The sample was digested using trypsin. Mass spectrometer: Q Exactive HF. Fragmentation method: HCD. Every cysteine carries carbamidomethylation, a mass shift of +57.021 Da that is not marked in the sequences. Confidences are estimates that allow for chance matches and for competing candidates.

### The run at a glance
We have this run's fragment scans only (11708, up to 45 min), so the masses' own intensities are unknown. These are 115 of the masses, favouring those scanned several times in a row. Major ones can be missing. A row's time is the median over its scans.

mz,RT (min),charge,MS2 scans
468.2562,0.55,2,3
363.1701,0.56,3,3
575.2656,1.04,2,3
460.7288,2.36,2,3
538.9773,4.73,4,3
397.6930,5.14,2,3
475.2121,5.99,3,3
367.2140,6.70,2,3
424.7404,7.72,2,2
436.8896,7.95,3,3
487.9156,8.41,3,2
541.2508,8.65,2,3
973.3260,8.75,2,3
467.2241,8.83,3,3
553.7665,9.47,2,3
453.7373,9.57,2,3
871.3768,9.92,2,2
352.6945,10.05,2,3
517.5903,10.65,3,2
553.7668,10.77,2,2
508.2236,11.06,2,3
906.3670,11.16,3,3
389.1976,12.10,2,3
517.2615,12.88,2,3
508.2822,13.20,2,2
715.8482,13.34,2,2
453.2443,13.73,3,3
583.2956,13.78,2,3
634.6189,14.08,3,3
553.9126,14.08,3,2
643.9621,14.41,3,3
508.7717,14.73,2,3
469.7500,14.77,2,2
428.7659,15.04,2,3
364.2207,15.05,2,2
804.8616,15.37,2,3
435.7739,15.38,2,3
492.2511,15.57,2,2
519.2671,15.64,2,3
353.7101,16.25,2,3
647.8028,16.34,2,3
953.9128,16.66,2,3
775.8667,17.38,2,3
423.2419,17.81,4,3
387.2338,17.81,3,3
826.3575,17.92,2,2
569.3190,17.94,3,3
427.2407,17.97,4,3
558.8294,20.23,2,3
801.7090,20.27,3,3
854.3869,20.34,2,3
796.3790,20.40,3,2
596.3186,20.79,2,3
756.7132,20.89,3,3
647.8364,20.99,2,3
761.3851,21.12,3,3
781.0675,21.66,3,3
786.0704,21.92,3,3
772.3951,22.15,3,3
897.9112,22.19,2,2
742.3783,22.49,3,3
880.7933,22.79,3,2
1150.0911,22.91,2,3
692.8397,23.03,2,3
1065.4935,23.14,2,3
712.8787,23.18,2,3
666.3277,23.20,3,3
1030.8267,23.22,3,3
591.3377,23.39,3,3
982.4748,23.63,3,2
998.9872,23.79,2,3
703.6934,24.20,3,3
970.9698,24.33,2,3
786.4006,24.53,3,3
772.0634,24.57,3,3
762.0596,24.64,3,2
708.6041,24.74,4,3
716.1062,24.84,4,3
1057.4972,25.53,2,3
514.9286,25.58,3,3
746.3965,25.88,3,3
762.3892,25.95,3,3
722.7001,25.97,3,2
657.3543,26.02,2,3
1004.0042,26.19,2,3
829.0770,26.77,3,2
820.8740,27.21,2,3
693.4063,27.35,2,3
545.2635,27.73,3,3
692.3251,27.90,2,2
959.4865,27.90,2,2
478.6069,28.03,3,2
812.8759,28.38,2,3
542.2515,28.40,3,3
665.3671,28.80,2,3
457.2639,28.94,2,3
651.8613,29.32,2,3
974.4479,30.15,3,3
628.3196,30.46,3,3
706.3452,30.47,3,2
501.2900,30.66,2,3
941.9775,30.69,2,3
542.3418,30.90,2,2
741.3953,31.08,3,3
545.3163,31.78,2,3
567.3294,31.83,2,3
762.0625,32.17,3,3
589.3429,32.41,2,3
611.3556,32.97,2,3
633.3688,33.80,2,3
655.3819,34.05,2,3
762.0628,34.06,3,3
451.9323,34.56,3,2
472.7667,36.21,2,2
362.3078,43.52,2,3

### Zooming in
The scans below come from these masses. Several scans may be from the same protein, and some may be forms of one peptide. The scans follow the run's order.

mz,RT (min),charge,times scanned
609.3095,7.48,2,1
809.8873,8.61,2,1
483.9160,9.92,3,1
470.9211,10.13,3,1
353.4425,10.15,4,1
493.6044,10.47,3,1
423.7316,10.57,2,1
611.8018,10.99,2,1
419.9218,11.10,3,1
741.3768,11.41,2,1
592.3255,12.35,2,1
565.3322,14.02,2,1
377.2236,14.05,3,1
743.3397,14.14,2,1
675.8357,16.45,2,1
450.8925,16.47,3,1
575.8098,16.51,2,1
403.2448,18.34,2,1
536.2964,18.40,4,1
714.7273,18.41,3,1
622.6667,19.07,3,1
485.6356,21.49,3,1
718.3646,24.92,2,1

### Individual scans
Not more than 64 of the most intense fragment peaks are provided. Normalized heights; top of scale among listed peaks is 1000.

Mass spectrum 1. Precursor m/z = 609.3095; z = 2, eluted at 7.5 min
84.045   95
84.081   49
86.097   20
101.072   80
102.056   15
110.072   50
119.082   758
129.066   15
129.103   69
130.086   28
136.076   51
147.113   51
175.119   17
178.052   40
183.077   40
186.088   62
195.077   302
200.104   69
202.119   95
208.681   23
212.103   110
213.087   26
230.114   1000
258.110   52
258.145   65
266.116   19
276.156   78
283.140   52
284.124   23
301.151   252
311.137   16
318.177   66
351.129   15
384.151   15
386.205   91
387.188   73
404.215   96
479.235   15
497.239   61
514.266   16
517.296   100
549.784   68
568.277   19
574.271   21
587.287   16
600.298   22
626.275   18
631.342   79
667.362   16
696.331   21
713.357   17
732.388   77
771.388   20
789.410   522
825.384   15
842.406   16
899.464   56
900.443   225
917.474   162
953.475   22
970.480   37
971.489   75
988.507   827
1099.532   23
Fragment matches:
- 147.113: y1
- 276.156: y2
- 404.215: y3
- 517.296: y4
- 631.342: y5
- 732.388: y6
- 789.410: y7
- 917.474: y8
- 988.507: y9
- 230.114: b2
- 301.151: b3
- 129.103: y1-18
- 130.086: y1-17
- 258.145: y2-18
- 386.205: y3-18
- 387.188: y3-17
- 899.464: y8-18
- 900.443: y8-17
- 971.489: y9-17
- 1099.532: y10-17
- 549.784: y10-18(2+)
- 212.103: b2-18
- 213.087: b2-17
- 283.140: b3-18
- 284.124: b3-17
- 202.119: a2
- 186.088: internal QG
- 200.104: internal QA
- 258.110: internal QE
- 84.045: immonium E-18
- 84.081: immonium K-17
- 86.097: immonium L/I
- 101.072: immonium Q
- 102.056: immonium E
Proposed sequence: TQAQGTNLQEK (0.99)

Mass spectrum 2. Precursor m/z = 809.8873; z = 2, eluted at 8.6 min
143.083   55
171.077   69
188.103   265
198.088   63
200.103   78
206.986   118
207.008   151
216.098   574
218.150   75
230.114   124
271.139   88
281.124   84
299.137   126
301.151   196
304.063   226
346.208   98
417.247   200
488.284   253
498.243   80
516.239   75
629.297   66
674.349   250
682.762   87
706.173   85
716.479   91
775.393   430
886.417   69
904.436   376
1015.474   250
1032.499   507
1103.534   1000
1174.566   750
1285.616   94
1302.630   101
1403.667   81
Fragment matches:
- 218.150: y2
- 346.208: y3
- 417.247: y4
- 488.284: y5
- 674.349: y7
- 775.393: y8
- 904.436: y9
- 1032.499: y10
- 1103.534: y11
- 1174.566: y12
- 1302.630: y13
- 1403.667: y14
- 216.098: b2
- 516.239: b5
- 886.417: y9-18
- 1015.474: y10-17
- 1285.616: y13-17
- 198.088: b2-18
- 299.137: b3-18
- 188.103: a2
- 143.083: internal AA
- 200.103: internal QA
- 230.114: internal TQ
- 271.139: internal QAA
- 301.151: internal TQA
Proposed sequence: NTTQAAQETGEAAQAK (0.99)

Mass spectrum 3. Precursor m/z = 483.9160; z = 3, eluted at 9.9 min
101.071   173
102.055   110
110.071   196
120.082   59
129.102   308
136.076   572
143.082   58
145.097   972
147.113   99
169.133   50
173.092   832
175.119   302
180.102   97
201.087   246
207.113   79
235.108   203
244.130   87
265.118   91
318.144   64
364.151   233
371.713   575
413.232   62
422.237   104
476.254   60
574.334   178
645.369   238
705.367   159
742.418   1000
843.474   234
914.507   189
Fragment matches:
- 175.119: y1
- 574.334: y5
- 645.369: y6
- 742.418: y7
- 371.713: y7(2+)
- 843.474: y8
- 422.237: y8(2+)
- 914.507: y9
- 173.092: b2
- 244.130: b3
- 413.232: y8-18(2+)
- 145.097: a2
- 143.082: internal AA
- 201.087: internal AE
- 207.113: internal YA-28
- 235.108: internal YA
- 364.151: internal AEY
- 102.055: immonium E
- 136.076: immonium Y
Proposed sequence: TAAEYATPAAEKAR (0.99)

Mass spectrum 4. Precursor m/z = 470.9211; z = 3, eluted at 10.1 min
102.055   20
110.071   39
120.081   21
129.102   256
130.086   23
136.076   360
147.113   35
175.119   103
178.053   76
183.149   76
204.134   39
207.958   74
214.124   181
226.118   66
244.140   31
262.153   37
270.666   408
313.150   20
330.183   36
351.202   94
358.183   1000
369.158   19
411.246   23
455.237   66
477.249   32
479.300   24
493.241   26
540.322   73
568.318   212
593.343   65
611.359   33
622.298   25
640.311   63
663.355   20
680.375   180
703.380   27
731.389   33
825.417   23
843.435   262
Fragment matches:
- 147.113: y1
- 204.134: y2
- 351.202: y3
- 479.300: y4
- 593.343: y5
- 680.375: y6
- 843.435: y7
- 244.140: b2
- 358.183: b3
- 455.237: b4
- 568.318: b5
- 731.389: b6
- 129.102: y1-18
- 130.086: y1-17
- 663.355: y6-17
- 825.417: y7-18
- 330.183: a3
- 540.322: a5
- 477.249: internal SNKF
- 493.241: internal YSNK
- 703.380: internal PIYSNK
- 120.081: immonium F
- 136.076: immonium Y
Proposed sequence: SRNPIYSNKFGK (0.99)

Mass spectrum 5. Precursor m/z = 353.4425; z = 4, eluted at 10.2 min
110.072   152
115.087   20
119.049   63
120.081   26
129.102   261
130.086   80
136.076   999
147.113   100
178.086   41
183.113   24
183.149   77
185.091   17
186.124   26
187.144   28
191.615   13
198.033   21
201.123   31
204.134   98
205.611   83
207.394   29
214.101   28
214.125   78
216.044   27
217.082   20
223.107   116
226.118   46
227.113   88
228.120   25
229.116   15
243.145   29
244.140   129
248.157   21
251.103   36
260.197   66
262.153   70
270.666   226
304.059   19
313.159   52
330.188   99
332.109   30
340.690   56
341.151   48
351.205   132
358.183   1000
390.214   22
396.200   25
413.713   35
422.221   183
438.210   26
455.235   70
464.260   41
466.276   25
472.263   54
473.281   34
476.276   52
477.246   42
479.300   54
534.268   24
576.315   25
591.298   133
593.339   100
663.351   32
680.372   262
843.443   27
The same neutral mass as scan 4, at another charge and at about the same time. Recurring here: scan 4's b4, y1, y2, y3, y4, y5, y6 and y7.
Fragment matches:
- 147.113: y1
- 204.134: y2
- 351.205: y3
- 479.300: y4
- 593.339: y5
- 680.372: y6
- 340.690: y6(2+)
- 843.443: y7
- 422.221: y7(2+)
- 244.140: b2
- 358.183: b3
- 455.235: b4
- 228.120: b4(2+)
- 129.102: y1-18
- 130.086: y1-17
- 186.124: y2-18
- 576.315: y5-17
- 663.351: y6-17
- 227.113: b2-17
- 438.210: b4-17
- 330.188: a3
- 223.107: internal YS-28
- 243.145: internal NK
- 251.103: internal YS
- 390.214: internal NKF
- 477.246: internal SNKF
- 120.081: immonium F
- 136.076: immonium Y
Proposed sequence: SRNPIYSNKFGK (0.99)

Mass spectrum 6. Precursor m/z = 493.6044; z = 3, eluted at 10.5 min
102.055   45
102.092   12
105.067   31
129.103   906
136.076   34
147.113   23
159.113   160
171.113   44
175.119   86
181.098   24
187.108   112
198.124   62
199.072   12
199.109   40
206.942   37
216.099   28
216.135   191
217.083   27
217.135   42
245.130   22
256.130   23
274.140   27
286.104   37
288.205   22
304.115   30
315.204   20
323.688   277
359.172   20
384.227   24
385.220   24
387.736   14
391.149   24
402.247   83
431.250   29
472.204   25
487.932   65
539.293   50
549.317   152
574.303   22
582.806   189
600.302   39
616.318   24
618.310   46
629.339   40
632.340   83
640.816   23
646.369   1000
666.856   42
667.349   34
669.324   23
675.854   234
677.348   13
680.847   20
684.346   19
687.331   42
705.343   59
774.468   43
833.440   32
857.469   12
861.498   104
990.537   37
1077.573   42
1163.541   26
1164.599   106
Fragment matches:
- 175.119: y1
- 288.205: y2
- 402.247: y3
- 549.317: y4
- 646.369: y5
- 323.688: y5(2+)
- 774.468: y6
- 387.736: y6(2+)
- 861.498: y7
- 431.250: y7(2+)
- 990.537: y8
- 539.293: y9(2+)
- 1164.599: y10
- 582.806: y10(2+)
- 632.340: y11(2+)
- 675.854: y12(2+)
- 216.135: b2
- 315.204: b3
- 618.310: b6
- 705.343: b7
- 833.440: b8
- 385.220: y3-17
- 629.339: y5-17
- 666.856: y12-18(2+)
- 667.349: y12-17(2+)
- 198.124: b2-18
- 199.109: b2-17
- 384.227: b4-18
- 600.302: b6-18
- 687.331: b7-18
- 677.348: a7
- 487.932: prec-17(3+)
- 159.113: internal SV-28
- 187.108: internal SV
- 199.072: internal SE-18
- 217.083: internal SE
- 217.135: internal PF-28
- 245.130: internal PF
- 256.130: internal SVS-18
- 274.140: internal SVS
- 286.104: internal SSE-18
- 304.115: internal SSE
- 359.172: internal PFN
- 391.149: internal SSES
- 102.055: immonium E
Proposed sequence: KSVSSESKPFNLR (0.99)

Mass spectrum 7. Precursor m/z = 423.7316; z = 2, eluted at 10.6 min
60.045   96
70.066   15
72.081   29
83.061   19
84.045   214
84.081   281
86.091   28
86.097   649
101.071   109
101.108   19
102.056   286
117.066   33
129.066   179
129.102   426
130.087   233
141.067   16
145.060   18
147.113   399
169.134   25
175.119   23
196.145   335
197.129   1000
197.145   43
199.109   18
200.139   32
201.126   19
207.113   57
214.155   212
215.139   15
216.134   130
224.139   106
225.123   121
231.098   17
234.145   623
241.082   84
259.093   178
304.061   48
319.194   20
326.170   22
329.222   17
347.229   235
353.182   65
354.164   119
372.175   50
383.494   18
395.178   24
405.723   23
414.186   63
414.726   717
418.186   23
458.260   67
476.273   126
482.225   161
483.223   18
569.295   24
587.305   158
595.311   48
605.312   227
Fragment matches:
- 147.113: y1
- 234.145: y2
- 347.229: y3
- 476.273: y4
- 605.312: y5
- 129.102: y1-18
- 130.087: y1-17
- 216.134: y2-18
- 329.222: y3-18
- 458.260: y4-18
- 587.305: y5-18
- 224.139: b2-18
- 225.123: b2-17
- 353.182: b3-18
- 354.164: b3-17
- 482.225: b4-18
- 595.311: b5-18
- 101.071: a1
- 214.155: a2
- 414.726: prec-18(2+)
- 231.098: internal EE-28
- 241.082: internal EE-18
- 259.093: internal EE
- 372.175: internal IEE
- 60.045: immonium S
- 84.045: immonium E-18
- 84.081: immonium K-17
- 86.097: immonium L/I
- 101.108: immonium K
- 102.056: immonium E
Proposed sequence: QIEELSK (0.99)

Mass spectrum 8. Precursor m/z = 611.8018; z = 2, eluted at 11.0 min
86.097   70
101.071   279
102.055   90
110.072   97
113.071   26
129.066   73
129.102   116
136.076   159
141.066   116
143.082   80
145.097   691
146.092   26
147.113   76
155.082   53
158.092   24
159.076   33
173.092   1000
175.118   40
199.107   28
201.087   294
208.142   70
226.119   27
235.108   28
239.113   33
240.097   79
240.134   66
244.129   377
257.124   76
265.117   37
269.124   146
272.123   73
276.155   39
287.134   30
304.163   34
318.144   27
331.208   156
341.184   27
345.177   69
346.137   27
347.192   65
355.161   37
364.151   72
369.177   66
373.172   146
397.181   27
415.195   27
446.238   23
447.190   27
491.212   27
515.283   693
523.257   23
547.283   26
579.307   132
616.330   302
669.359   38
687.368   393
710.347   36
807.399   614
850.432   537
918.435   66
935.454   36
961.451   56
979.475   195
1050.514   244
Against scan 3, this peptide measures about 227.14 Da lighter. Shared peaks include scan 3's b2 and b3. Shifted by that mass: scan 3's y5 to 347.192 (y3 here), y7 to 515.283 (y5 here), y8 to 616.330 (y6 here), y9 to 687.368 (y7 here).
Fragment matches:
- 147.113: y1
- 276.155: y2
- 347.192: y3
- 515.283: y5
- 616.330: y6
- 687.368: y7
- 850.432: y8
- 979.475: y9
- 1050.514: y10
- 173.092: b2
- 244.129: b3
- 373.172: b4
- 129.102: y1-18
- 669.359: y7-18
- 155.082: b2-18
- 226.119: b3-18
- 355.161: b4-18
- 145.097: a2
- 345.177: a4
- 143.082: internal AA
- 199.107: internal TP
- 201.087: internal AE
- 235.108: internal YA
- 240.134: internal PAA
- 272.123: internal AAE
- 341.184: internal ATPA
- 346.137: internal AEY-18
- 364.151: internal AEY
- 369.177: internal PAAE
- 102.055: immonium E
- 136.076: immonium Y
Proposed sequence: TAAEYATPAAEK (0.99)

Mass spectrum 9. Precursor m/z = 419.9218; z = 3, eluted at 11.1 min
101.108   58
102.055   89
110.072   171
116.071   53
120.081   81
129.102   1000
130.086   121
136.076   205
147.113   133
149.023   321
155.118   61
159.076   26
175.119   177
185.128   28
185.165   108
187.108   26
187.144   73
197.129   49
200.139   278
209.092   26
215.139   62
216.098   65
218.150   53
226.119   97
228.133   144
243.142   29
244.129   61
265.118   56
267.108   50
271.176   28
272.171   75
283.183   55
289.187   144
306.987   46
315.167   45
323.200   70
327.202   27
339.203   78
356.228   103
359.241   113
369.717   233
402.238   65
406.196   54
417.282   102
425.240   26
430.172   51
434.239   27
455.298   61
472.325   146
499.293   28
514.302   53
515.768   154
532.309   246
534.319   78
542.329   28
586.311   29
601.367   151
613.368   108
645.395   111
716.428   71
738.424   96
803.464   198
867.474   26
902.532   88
Fragment matches:
- 147.113: y1
- 218.150: y2
- 289.187: y3
- 417.282: y4
- 532.309: y5
- 645.395: y6
- 323.200: y6(2+)
- 716.428: y7
- 803.464: y8
- 402.238: y8(2+)
- 902.532: y9
- 356.228: b3
- 455.298: b4
- 542.329: b5
- 613.368: b6
- 129.102: y1-18
- 130.086: y1-17
- 200.139: y2-18
- 271.176: y3-18
- 514.302: y5-18
- 226.119: b2-17
- 339.203: b3-17
- 101.108: a1
- 315.167: internal DKA
- 327.202: internal NIV
Proposed sequence: KNIVSALDKAAK (0.99)

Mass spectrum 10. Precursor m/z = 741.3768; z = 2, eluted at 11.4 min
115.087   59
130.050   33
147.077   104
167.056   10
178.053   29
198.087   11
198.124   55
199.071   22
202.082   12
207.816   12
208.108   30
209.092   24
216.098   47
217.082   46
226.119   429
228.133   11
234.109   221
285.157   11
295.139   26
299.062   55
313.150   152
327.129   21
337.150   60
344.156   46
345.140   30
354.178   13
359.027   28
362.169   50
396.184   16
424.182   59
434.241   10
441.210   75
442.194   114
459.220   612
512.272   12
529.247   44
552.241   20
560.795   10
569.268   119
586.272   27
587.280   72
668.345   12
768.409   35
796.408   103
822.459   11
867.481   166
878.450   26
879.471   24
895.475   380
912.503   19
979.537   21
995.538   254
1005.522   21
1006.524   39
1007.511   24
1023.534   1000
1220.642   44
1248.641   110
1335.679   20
Fragment matches:
- 147.077: y1
- 234.109: y2
- 362.169: y3
- 459.220: y4
- 587.280: y5
- 202.082: b2
- 529.247: b5
- 586.272: b6
- 796.408: b8
- 895.475: b9
- 1023.534: b10
- 512.272: b10(2+)
- 560.795: b11(2+)
- 1248.641: b12
- 1335.679: b13
- 668.345: b13(2+)
- 130.050: y1-17
- 216.098: y2-18
- 217.082: y2-17
- 344.156: y3-18
- 345.140: y3-17
- 441.210: y4-18
- 442.194: y4-17
- 569.268: y5-18
- 878.450: b9-17
- 1005.522: b10-18
- 768.409: a8
- 867.481: a9
- 995.538: a10
- 198.124: internal QP-28
- 226.119: internal QP
- 228.133: internal VQ
- 295.139: internal PQS-18
- 313.150: internal PQS
- 354.178: internal QPQ
Proposed sequence: SNGNRGPLVQPQSQ (0.99)

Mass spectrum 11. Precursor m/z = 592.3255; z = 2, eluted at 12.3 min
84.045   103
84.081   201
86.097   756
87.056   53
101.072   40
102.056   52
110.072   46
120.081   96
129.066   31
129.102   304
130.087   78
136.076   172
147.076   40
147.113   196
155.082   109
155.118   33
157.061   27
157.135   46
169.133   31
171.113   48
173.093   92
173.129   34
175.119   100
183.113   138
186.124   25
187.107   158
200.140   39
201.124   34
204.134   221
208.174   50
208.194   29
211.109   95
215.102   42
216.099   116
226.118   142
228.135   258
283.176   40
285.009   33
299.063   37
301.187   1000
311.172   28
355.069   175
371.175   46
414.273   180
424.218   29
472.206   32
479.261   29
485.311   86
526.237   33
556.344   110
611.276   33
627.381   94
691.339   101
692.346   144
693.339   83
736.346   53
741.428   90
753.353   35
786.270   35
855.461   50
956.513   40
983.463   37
Fragment matches:
- 147.113: y1
- 204.134: y2
- 301.187: y3
- 414.273: y4
- 485.311: y5
- 556.344: y6
- 627.381: y7
- 741.428: y8
- 855.461: y9
- 956.513: y10
- 228.135: b2
- 129.102: y1-18
- 130.087: y1-17
- 186.124: y2-18
- 187.107: y2-17
- 283.176: y3-18
- 211.109: b2-17
- 311.172: b3-18
- 611.276: b6-17
- 753.353: b8-17
- 200.140: a2
- 155.082: internal PG
- 216.099: internal NT
- 84.081: immonium K-17
- 86.097: immonium L/I
- 87.056: immonium N
Proposed sequence: LNTNNAAALPGK (0.99)

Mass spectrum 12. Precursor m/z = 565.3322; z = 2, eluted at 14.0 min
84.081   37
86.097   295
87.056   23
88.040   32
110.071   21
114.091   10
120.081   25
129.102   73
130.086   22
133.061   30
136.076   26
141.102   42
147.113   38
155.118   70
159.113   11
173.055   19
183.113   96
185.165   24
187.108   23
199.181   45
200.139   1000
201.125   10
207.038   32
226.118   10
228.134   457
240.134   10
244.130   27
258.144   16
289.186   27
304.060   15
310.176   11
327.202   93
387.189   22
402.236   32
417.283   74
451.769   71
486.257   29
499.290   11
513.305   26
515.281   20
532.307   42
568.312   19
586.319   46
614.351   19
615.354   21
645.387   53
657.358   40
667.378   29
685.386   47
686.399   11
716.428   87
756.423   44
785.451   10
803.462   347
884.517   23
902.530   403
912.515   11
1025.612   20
Compared with scan 9, this peptide measures about 128.09 Da lighter. The peaks in common include scan 9's y3, y4, y5, y6, y7, y8, y8(2+) and y9. Moved by the same mass: that scan's b3 to 228.134 (b2 here), b4 to 327.202 (b3 here).
Fragment matches:
- 147.113: y1
- 289.186: y3
- 417.283: y4
- 532.307: y5
- 645.387: y6
- 716.428: y7
- 803.462: y8
- 402.236: y8(2+)
- 902.530: y9
- 451.769: y9(2+)
- 228.134: b2
- 327.202: b3
- 912.515: b9
- 129.102: y1-18
- 130.086: y1-17
- 201.125: y2-17
- 515.281: y5-17
- 258.144: y5-17(2+)
- 785.451: y8-18
- 884.517: y9-18
- 310.176: b3-17
- 87.056: a1
- 200.139: a2
- 159.113: internal VS-28
- 187.108: internal VS
- 244.130: internal DK
- 387.189: internal SALD
- 84.081: immonium K-17
- 86.097: immonium L/I
- 88.040: immonium D
Proposed sequence: NIVSALDKAAK (0.99)

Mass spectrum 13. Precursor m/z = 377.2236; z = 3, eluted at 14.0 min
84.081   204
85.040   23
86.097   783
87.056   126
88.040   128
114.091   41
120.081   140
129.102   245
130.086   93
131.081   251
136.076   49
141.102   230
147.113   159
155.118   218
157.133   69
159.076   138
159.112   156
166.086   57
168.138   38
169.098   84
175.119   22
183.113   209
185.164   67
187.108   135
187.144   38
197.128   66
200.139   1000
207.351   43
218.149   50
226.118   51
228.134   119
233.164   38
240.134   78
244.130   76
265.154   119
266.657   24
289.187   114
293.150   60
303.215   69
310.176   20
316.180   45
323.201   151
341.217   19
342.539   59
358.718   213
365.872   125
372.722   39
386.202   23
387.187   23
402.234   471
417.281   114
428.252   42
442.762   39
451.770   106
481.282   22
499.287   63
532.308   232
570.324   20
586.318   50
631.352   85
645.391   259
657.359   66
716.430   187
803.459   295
Same neutral mass as scan 12, at another charge and at about the same time. Shared peaks include scan 12's y3, y4, y5, y6, y7, y8, y8(2+) and y9(2+).
Fragment matches:
- 147.113: y1
- 218.149: y2
- 289.187: y3
- 417.281: y4
- 532.308: y5
- 266.657: y5(2+)
- 645.391: y6
- 323.201: y6(2+)
- 716.430: y7
- 358.718: y7(2+)
- 803.459: y8
- 402.234: y8(2+)
- 451.770: y9(2+)
- 228.134: b2
- 129.102: y1-18
- 130.086: y1-17
- 442.762: y9-18(2+)
- 310.176: b3-17
- 87.056: a1
- 200.139: a2
- 131.081: internal SA-28
- 159.076: internal SA
- 159.112: internal VS-28
- 169.098: internal VS-18
- 187.108: internal VS
- 244.130: internal DK
- 386.202: internal DKAA
- 387.187: internal SALD
- 428.252: internal ALDK
- 84.081: immonium K-17
- 86.097: immonium L/I
- 88.040: immonium D
Proposed sequence: NIVSALDKAAK (0.99)

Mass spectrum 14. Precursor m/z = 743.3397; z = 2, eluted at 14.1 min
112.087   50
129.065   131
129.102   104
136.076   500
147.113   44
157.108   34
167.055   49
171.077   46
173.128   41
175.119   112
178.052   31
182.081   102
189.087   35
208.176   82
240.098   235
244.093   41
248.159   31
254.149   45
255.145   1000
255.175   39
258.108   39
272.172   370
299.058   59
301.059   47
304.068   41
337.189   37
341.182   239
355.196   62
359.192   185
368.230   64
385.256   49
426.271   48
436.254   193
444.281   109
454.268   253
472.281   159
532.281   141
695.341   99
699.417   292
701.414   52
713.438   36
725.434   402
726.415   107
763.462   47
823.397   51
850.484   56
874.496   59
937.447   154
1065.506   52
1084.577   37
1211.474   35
Fragment matches:
- 175.119: y1
- 532.281: y5
- 695.341: y6
- 823.397: y7
- 937.447: y8
- 1065.506: y9
- 258.108: b2
- 157.108: y1-18
- 240.098: b2-18
- 112.087: immonium R-17
- 136.076: immonium Y
Proposed sequence: [+42.0106]-SQYQNQYGAQTR (0.99)

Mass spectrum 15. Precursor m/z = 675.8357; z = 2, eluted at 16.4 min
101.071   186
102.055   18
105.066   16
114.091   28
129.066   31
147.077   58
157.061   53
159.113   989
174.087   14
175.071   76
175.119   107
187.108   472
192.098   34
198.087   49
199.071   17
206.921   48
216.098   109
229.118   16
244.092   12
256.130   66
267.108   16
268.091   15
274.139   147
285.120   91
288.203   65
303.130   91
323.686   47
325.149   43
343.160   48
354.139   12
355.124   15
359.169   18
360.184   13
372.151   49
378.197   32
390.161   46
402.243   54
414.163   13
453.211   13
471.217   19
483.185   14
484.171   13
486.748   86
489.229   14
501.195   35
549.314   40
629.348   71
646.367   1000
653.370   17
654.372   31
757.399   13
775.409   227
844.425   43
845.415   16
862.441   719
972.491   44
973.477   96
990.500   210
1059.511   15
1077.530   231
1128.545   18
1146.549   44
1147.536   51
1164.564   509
Fragment matches:
- 175.119: y1
- 288.203: y2
- 402.243: y3
- 549.314: y4
- 646.367: y5
- 775.409: y6
- 862.441: y7
- 990.500: y8
- 1077.530: y9
- 1164.564: y10
- 187.108: b2
- 274.139: b3
- 489.229: b5
- 757.399: y6-18
- 844.425: y7-18
- 845.415: y7-17
- 972.491: y8-18
- 973.477: y8-17
- 486.748: y8-18(2+)
- 1146.549: y10-18
- 1147.536: y10-17
- 256.130: b3-18
- 343.160: b4-18
- 471.217: b5-18
- 159.113: a2
- 147.077: internal SS-28
- 157.061: internal SS-18
- 175.071: internal SS
- 198.087: internal SQ-18
- 216.098: internal SQ
- 285.120: internal SSQ-18
- 303.130: internal SSQ
- 359.169: internal PFN
- 390.161: internal SSQS
- 101.071: immonium Q
- 102.055: immonium E
Proposed sequence: SVSSQSEPFNLR (0.99)

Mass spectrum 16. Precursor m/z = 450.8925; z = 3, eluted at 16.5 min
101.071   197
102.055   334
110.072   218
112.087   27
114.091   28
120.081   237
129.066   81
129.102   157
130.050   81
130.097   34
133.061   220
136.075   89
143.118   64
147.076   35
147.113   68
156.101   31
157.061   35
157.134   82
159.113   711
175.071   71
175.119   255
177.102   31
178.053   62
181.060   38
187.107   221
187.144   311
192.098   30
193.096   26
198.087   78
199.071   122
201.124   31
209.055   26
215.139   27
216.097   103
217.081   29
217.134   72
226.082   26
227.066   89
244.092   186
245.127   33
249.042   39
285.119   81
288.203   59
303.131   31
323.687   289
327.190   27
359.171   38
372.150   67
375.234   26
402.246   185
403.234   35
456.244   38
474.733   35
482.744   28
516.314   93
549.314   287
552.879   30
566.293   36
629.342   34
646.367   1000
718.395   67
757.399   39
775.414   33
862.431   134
The same neutral mass as scan 15, in a different charge state and at about the same time. Shared peaks include scan 15's b2, y1, y2, y3, y4, y5 and y6.
Fragment matches:
- 175.119: y1
- 288.203: y2
- 402.246: y3
- 549.314: y4
- 646.367: y5
- 323.687: y5(2+)
- 775.414: y6
- 187.107: b2
- 629.342: y5-17
- 757.399: y6-18
- 159.113: a2
- 147.076: internal SS-28
- 157.061: internal SS-18
- 175.071: internal SS
- 198.087: internal SQ-18
- 199.071: internal SE-18
- 216.097: internal SQ
- 217.081: internal SE
- 217.134: internal PF-28
- 245.127: internal PF
- 285.119: internal SSQ-18
- 303.131: internal SSQ
- 359.171: internal PFN
- 101.071: immonium Q
- 102.055: immonium E
- 112.087: immonium R-17
- 120.081: immonium F
Proposed sequence: SVSSQSEPFNLR (0.99)

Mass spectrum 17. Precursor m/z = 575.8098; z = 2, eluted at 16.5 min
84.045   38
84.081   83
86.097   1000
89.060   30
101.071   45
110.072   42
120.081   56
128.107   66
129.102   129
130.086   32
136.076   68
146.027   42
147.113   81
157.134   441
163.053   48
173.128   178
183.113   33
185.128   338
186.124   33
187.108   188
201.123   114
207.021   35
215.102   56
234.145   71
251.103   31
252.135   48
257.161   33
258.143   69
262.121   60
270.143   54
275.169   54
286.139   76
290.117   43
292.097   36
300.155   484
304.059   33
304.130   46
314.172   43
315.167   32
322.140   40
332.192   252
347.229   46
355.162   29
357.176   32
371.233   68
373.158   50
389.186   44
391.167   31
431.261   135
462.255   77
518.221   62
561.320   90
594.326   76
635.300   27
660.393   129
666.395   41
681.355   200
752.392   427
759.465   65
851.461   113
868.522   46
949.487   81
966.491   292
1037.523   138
Fragment matches:
- 147.113: y1
- 275.169: y2
- 332.192: y3
- 431.261: y4
- 594.326: y5
- 681.355: y6
- 752.392: y7
- 851.461: y8
- 966.491: y9
- 1037.523: y10
- 185.128: b2
- 300.155: b3
- 129.102: y1-18
- 130.086: y1-17
- 257.161: y2-18
- 258.143: y2-17
- 315.167: y3-17
- 157.134: a2
- 187.108: internal DV-28
- 215.102: internal DV
- 251.103: internal SY
- 286.139: internal ADV
- 304.130: internal ASY-18
- 322.140: internal ASY
- 357.176: internal ADVA
- 84.045: immonium Q-17
- 84.081: immonium K-17
- 86.097: immonium L/I
- 101.071: immonium Q
- 136.076: immonium Y
Proposed sequence: LADVASYVGQK (0.99)

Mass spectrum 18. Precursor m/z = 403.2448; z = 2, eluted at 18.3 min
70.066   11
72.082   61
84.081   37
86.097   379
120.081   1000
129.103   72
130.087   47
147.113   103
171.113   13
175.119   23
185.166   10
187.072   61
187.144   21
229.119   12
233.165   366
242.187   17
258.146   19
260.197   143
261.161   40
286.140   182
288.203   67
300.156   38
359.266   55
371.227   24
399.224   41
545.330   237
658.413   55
Fragment matches:
- 147.113: y1
- 260.197: y2
- 359.266: y3
- 545.330: y5
- 658.413: y6
- 261.161: b2
- 129.103: y1-18
- 130.087: y1-17
- 242.187: y2-18
- 233.165: a2
- 171.113: internal LG
- 187.072: internal GE
- 229.119: internal EV
- 286.140: internal GEV
- 300.156: internal LGE
- 399.224: internal LGEV
- 72.082: immonium V
- 84.081: immonium K-17
- 86.097: immonium L/I
- 120.081: immonium F
Proposed sequence: FLGEVLK (0.95)

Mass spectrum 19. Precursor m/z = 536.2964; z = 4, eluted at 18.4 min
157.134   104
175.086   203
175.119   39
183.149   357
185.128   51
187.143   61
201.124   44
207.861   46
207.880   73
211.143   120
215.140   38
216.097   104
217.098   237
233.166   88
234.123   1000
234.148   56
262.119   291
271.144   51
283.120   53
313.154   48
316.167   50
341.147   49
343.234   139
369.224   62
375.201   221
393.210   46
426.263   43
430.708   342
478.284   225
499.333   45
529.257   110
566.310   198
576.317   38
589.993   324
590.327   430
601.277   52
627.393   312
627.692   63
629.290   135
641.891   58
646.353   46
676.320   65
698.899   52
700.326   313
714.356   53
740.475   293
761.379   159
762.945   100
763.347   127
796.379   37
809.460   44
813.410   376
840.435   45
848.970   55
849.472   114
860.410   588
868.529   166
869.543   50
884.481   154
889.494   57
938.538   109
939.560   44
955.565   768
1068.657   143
Fragment matches:
- 343.234: y3
- 499.333: y4
- 627.393: y5
- 740.475: y6
- 868.529: y7
- 955.565: y8
- 478.284: y8(2+)
- 1068.657: y9
- 698.899: y12(2+)
- 762.945: y13(2+)
- 848.970: y15(2+)
- 566.310: y15(3+)
- 884.481: y16(2+)
- 589.993: y16(3+)
- 627.692: y17(3+)
- 262.119: b2
- 375.201: b3
- 426.263: y7-17(2+)
- 938.538: y8-17
- 529.257: b10-17(2+)
- 813.410: b15-18(2+)
- 234.123: a2
- 157.134: internal LA-28
- 185.128: internal LA
- 201.124: internal IS
- 216.097: internal SQ
- 590.327: y16(3+) isotope
Proposed sequence: NFLAGDKDNVISQIQRPVK (0.99)

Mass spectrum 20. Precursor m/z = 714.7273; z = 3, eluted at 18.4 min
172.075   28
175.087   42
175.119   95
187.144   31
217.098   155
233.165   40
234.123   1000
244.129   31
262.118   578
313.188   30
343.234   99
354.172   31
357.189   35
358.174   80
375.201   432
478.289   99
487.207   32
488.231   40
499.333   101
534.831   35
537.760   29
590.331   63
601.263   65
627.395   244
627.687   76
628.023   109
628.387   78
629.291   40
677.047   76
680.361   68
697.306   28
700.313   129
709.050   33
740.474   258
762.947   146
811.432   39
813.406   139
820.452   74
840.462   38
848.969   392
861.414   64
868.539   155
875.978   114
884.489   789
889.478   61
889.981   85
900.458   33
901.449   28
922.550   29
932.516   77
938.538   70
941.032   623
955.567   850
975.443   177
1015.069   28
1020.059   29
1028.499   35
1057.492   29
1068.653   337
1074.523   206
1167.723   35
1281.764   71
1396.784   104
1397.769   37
Same neutral mass as scan 19, at another charge and at about the same time. Recurring here: that scan's y7, y8, y8(2+), y9, y13(2+), y15(2+), y16(2+) and y17(3+).
Fragment matches:
- 343.234: y3
- 499.333: y4
- 627.395: y5
- 740.474: y6
- 868.539: y7
- 955.567: y8
- 478.289: y8(2+)
- 1068.653: y9
- 534.831: y9(2+)
- 1167.723: y10
- 1281.764: y11
- 1396.784: y12
- 762.947: y13(2+)
- 820.452: y14(2+)
- 848.969: y15(2+)
- 884.489: y16(2+)
- 941.032: y17(2+)
- 627.687: y17(3+)
- 262.118: b2
- 375.201: b3
- 861.414: b8
- 975.443: b9
- 488.231: b9(2+)
- 1074.523: b10
- 537.760: b10(2+)
- 900.458: b16(2+)
- 938.538: y8-17
- 840.462: y15-17(2+)
- 875.978: y16-17(2+)
- 932.516: y17-17(2+)
- 357.189: b3-18
- 358.174: b3-17
- 601.263: b6-17
- 1057.492: b10-17
- 813.406: b15-18(2+)
- 234.123: a2
- 709.050: prec-17(3+)
- 244.129: internal DK
- 628.023: y17(3+) isotope
Proposed sequence: NFLAGDKDNVISQIQRPVK (0.99)

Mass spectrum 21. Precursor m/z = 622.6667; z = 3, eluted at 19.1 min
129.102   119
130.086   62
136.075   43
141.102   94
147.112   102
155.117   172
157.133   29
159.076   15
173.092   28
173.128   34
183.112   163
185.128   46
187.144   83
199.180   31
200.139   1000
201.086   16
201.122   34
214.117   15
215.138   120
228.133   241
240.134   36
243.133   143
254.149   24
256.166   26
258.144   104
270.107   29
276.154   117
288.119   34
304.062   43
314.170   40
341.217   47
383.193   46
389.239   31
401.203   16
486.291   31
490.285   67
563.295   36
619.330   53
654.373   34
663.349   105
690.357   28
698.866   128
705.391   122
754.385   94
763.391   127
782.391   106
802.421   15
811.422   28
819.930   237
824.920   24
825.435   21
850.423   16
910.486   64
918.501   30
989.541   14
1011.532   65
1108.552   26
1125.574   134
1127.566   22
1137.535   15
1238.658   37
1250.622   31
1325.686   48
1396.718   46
Fragment matches:
- 147.112: y1
- 276.154: y2
- 389.239: y3
- 490.285: y4
- 619.330: y5
- 782.391: y6
- 910.486: y7
- 1011.532: y8
- 1125.574: y9
- 563.295: y9(2+)
- 1238.658: y10
- 1325.686: y11
- 663.349: y11(2+)
- 1396.718: y12
- 698.866: y12(2+)
- 763.391: y13(2+)
- 819.930: y14(2+)
- 228.133: b2
- 341.217: b3
- 129.102: y1-18
- 130.086: y1-17
- 258.144: y2-18
- 1108.552: y9-17
- 690.357: y12-17(2+)
- 754.385: y13-18(2+)
- 811.422: y14-17(2+)
- 200.139: a2
- 159.076: internal AS
- 173.092: internal EA-28
- 173.128: internal SL-28
- 183.112: internal SL-18
- 187.144: internal TI-28
- 201.086: internal EA
- 201.122: internal SL
- 215.138: internal TI
- 243.133: internal LE
- 270.107: internal EAS-18
- 288.119: internal EAS
- 314.170: internal LEA
- 401.203: internal LEAS
- 136.075: immonium Y
Proposed sequence: NILEASLNTKYETIEK (0.99)

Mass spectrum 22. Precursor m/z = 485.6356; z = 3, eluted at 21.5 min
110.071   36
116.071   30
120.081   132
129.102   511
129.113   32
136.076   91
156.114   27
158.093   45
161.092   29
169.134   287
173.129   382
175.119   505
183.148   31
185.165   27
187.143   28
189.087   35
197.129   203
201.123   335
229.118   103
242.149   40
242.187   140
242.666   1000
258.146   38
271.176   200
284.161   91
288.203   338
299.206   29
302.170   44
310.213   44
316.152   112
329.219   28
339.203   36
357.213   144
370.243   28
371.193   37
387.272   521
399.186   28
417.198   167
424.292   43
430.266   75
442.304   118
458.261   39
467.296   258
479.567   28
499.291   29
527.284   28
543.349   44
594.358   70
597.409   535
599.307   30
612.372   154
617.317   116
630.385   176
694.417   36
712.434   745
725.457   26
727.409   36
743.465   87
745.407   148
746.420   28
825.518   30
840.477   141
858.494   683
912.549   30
Fragment matches:
- 175.119: y1
- 288.203: y2
- 387.272: y3
- 242.666: y4(2+)
- 597.409: y5
- 299.206: y5(2+)
- 712.434: y6
- 825.518: y7
- 912.549: y8
- 242.187: b2
- 442.304: b4
- 543.349: b5
- 630.385: b6
- 743.465: b7
- 858.494: b8
- 158.093: y1-17
- 271.176: y2-17
- 370.243: y3-17
- 467.296: y4-17
- 694.417: y6-18
- 424.292: b4-18
- 612.372: b6-18
- 725.457: b7-18
- 840.477: b8-18
- 161.092: internal TS-28
- 169.134: internal PV-28
- 173.129: internal TV-28
- 189.087: internal TS
- 197.129: internal PV
- 201.123: internal TV
- 229.118: internal LD
- 284.161: internal TVT-18
- 302.170: internal TVT
- 310.213: internal LPV
- 316.152: internal SLD
- 329.219: internal KTV
- 417.198: internal TSLD
- 430.266: internal KTVT
- 129.113: immonium R
Proposed sequence: IKTVTSLDLPVLR (0.95)

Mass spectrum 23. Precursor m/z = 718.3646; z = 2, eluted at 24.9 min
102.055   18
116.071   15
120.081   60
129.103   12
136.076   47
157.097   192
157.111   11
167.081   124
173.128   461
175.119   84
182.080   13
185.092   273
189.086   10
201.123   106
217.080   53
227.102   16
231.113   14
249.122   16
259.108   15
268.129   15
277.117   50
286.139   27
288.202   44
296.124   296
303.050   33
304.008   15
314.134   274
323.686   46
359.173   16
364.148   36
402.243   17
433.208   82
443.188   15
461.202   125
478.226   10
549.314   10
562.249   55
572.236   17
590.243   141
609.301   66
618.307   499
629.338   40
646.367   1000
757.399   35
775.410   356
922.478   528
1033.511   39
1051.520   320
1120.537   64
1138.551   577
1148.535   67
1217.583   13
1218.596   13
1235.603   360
Fragment matches:
- 175.119: y1
- 288.202: y2
- 402.243: y3
- 549.314: y4
- 646.367: y5
- 775.410: y6
- 922.478: y7
- 1051.520: y8
- 1138.551: y9
- 1235.603: y10
- 618.307: y10(2+)
- 201.123: b2
- 1148.535: b10
- 629.338: y5-17
- 757.399: y6-18
- 1033.511: y8-18
- 1120.537: y9-18
- 1217.583: y10-18
- 609.301: y10-18(2+)
- 173.128: a2
- 157.097: internal PS-28
- 167.081: internal PS-18
- 185.092: internal PS
- 189.086: internal SE-28
- 217.080: internal SE
- 227.102: internal EP
- 249.122: internal EF-28
- 259.108: internal EF-18
- 277.117: internal EF
- 296.124: internal PSE-18
- 314.134: internal PSE
- 359.173: internal PFN
- 364.148: internal SEF
- 461.202: internal PSEF
- 590.243: internal PSEFE
- 102.055: immonium E
- 120.081: immonium F
- 1218.596: y10-18 isotope
Proposed sequence: SLPSEFEPFNLR (0.99)

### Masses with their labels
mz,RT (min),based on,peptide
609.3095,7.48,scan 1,TQAQGTNLQEK
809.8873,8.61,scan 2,NTTQAAQETGEAAQAK
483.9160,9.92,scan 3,TAAEYATPAAEKAR
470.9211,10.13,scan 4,SRNPIYSNKFGK
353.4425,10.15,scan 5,SRNPIYSNKFGK
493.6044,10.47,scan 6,KSVSSESKPFNLR
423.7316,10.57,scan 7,QIEELSK
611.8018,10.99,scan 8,TAAEYATPAAEK
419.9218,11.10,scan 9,KNIVSALDKAAK
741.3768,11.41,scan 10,SNGNRGPLVQPQSQ
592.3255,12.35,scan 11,LNTNNAAALPGK
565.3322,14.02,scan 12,NIVSALDKAAK
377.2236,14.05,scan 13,NIVSALDKAAK
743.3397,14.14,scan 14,[+42.0106]-SQYQNQYGAQTR
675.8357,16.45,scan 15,SVSSQSEPFNLR
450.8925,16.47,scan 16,SVSSQSEPFNLR
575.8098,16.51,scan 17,LADVASYVGQK
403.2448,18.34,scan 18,FLGEVLK
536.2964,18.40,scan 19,NFLAGDKDNVISQIQRPVK
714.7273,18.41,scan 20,NFLAGDKDNVISQIQRPVK
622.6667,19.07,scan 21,NILEASLNTKYETIEK
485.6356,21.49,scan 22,IKTVTSLDLPVLR
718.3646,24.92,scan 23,SLPSEFEPFNLR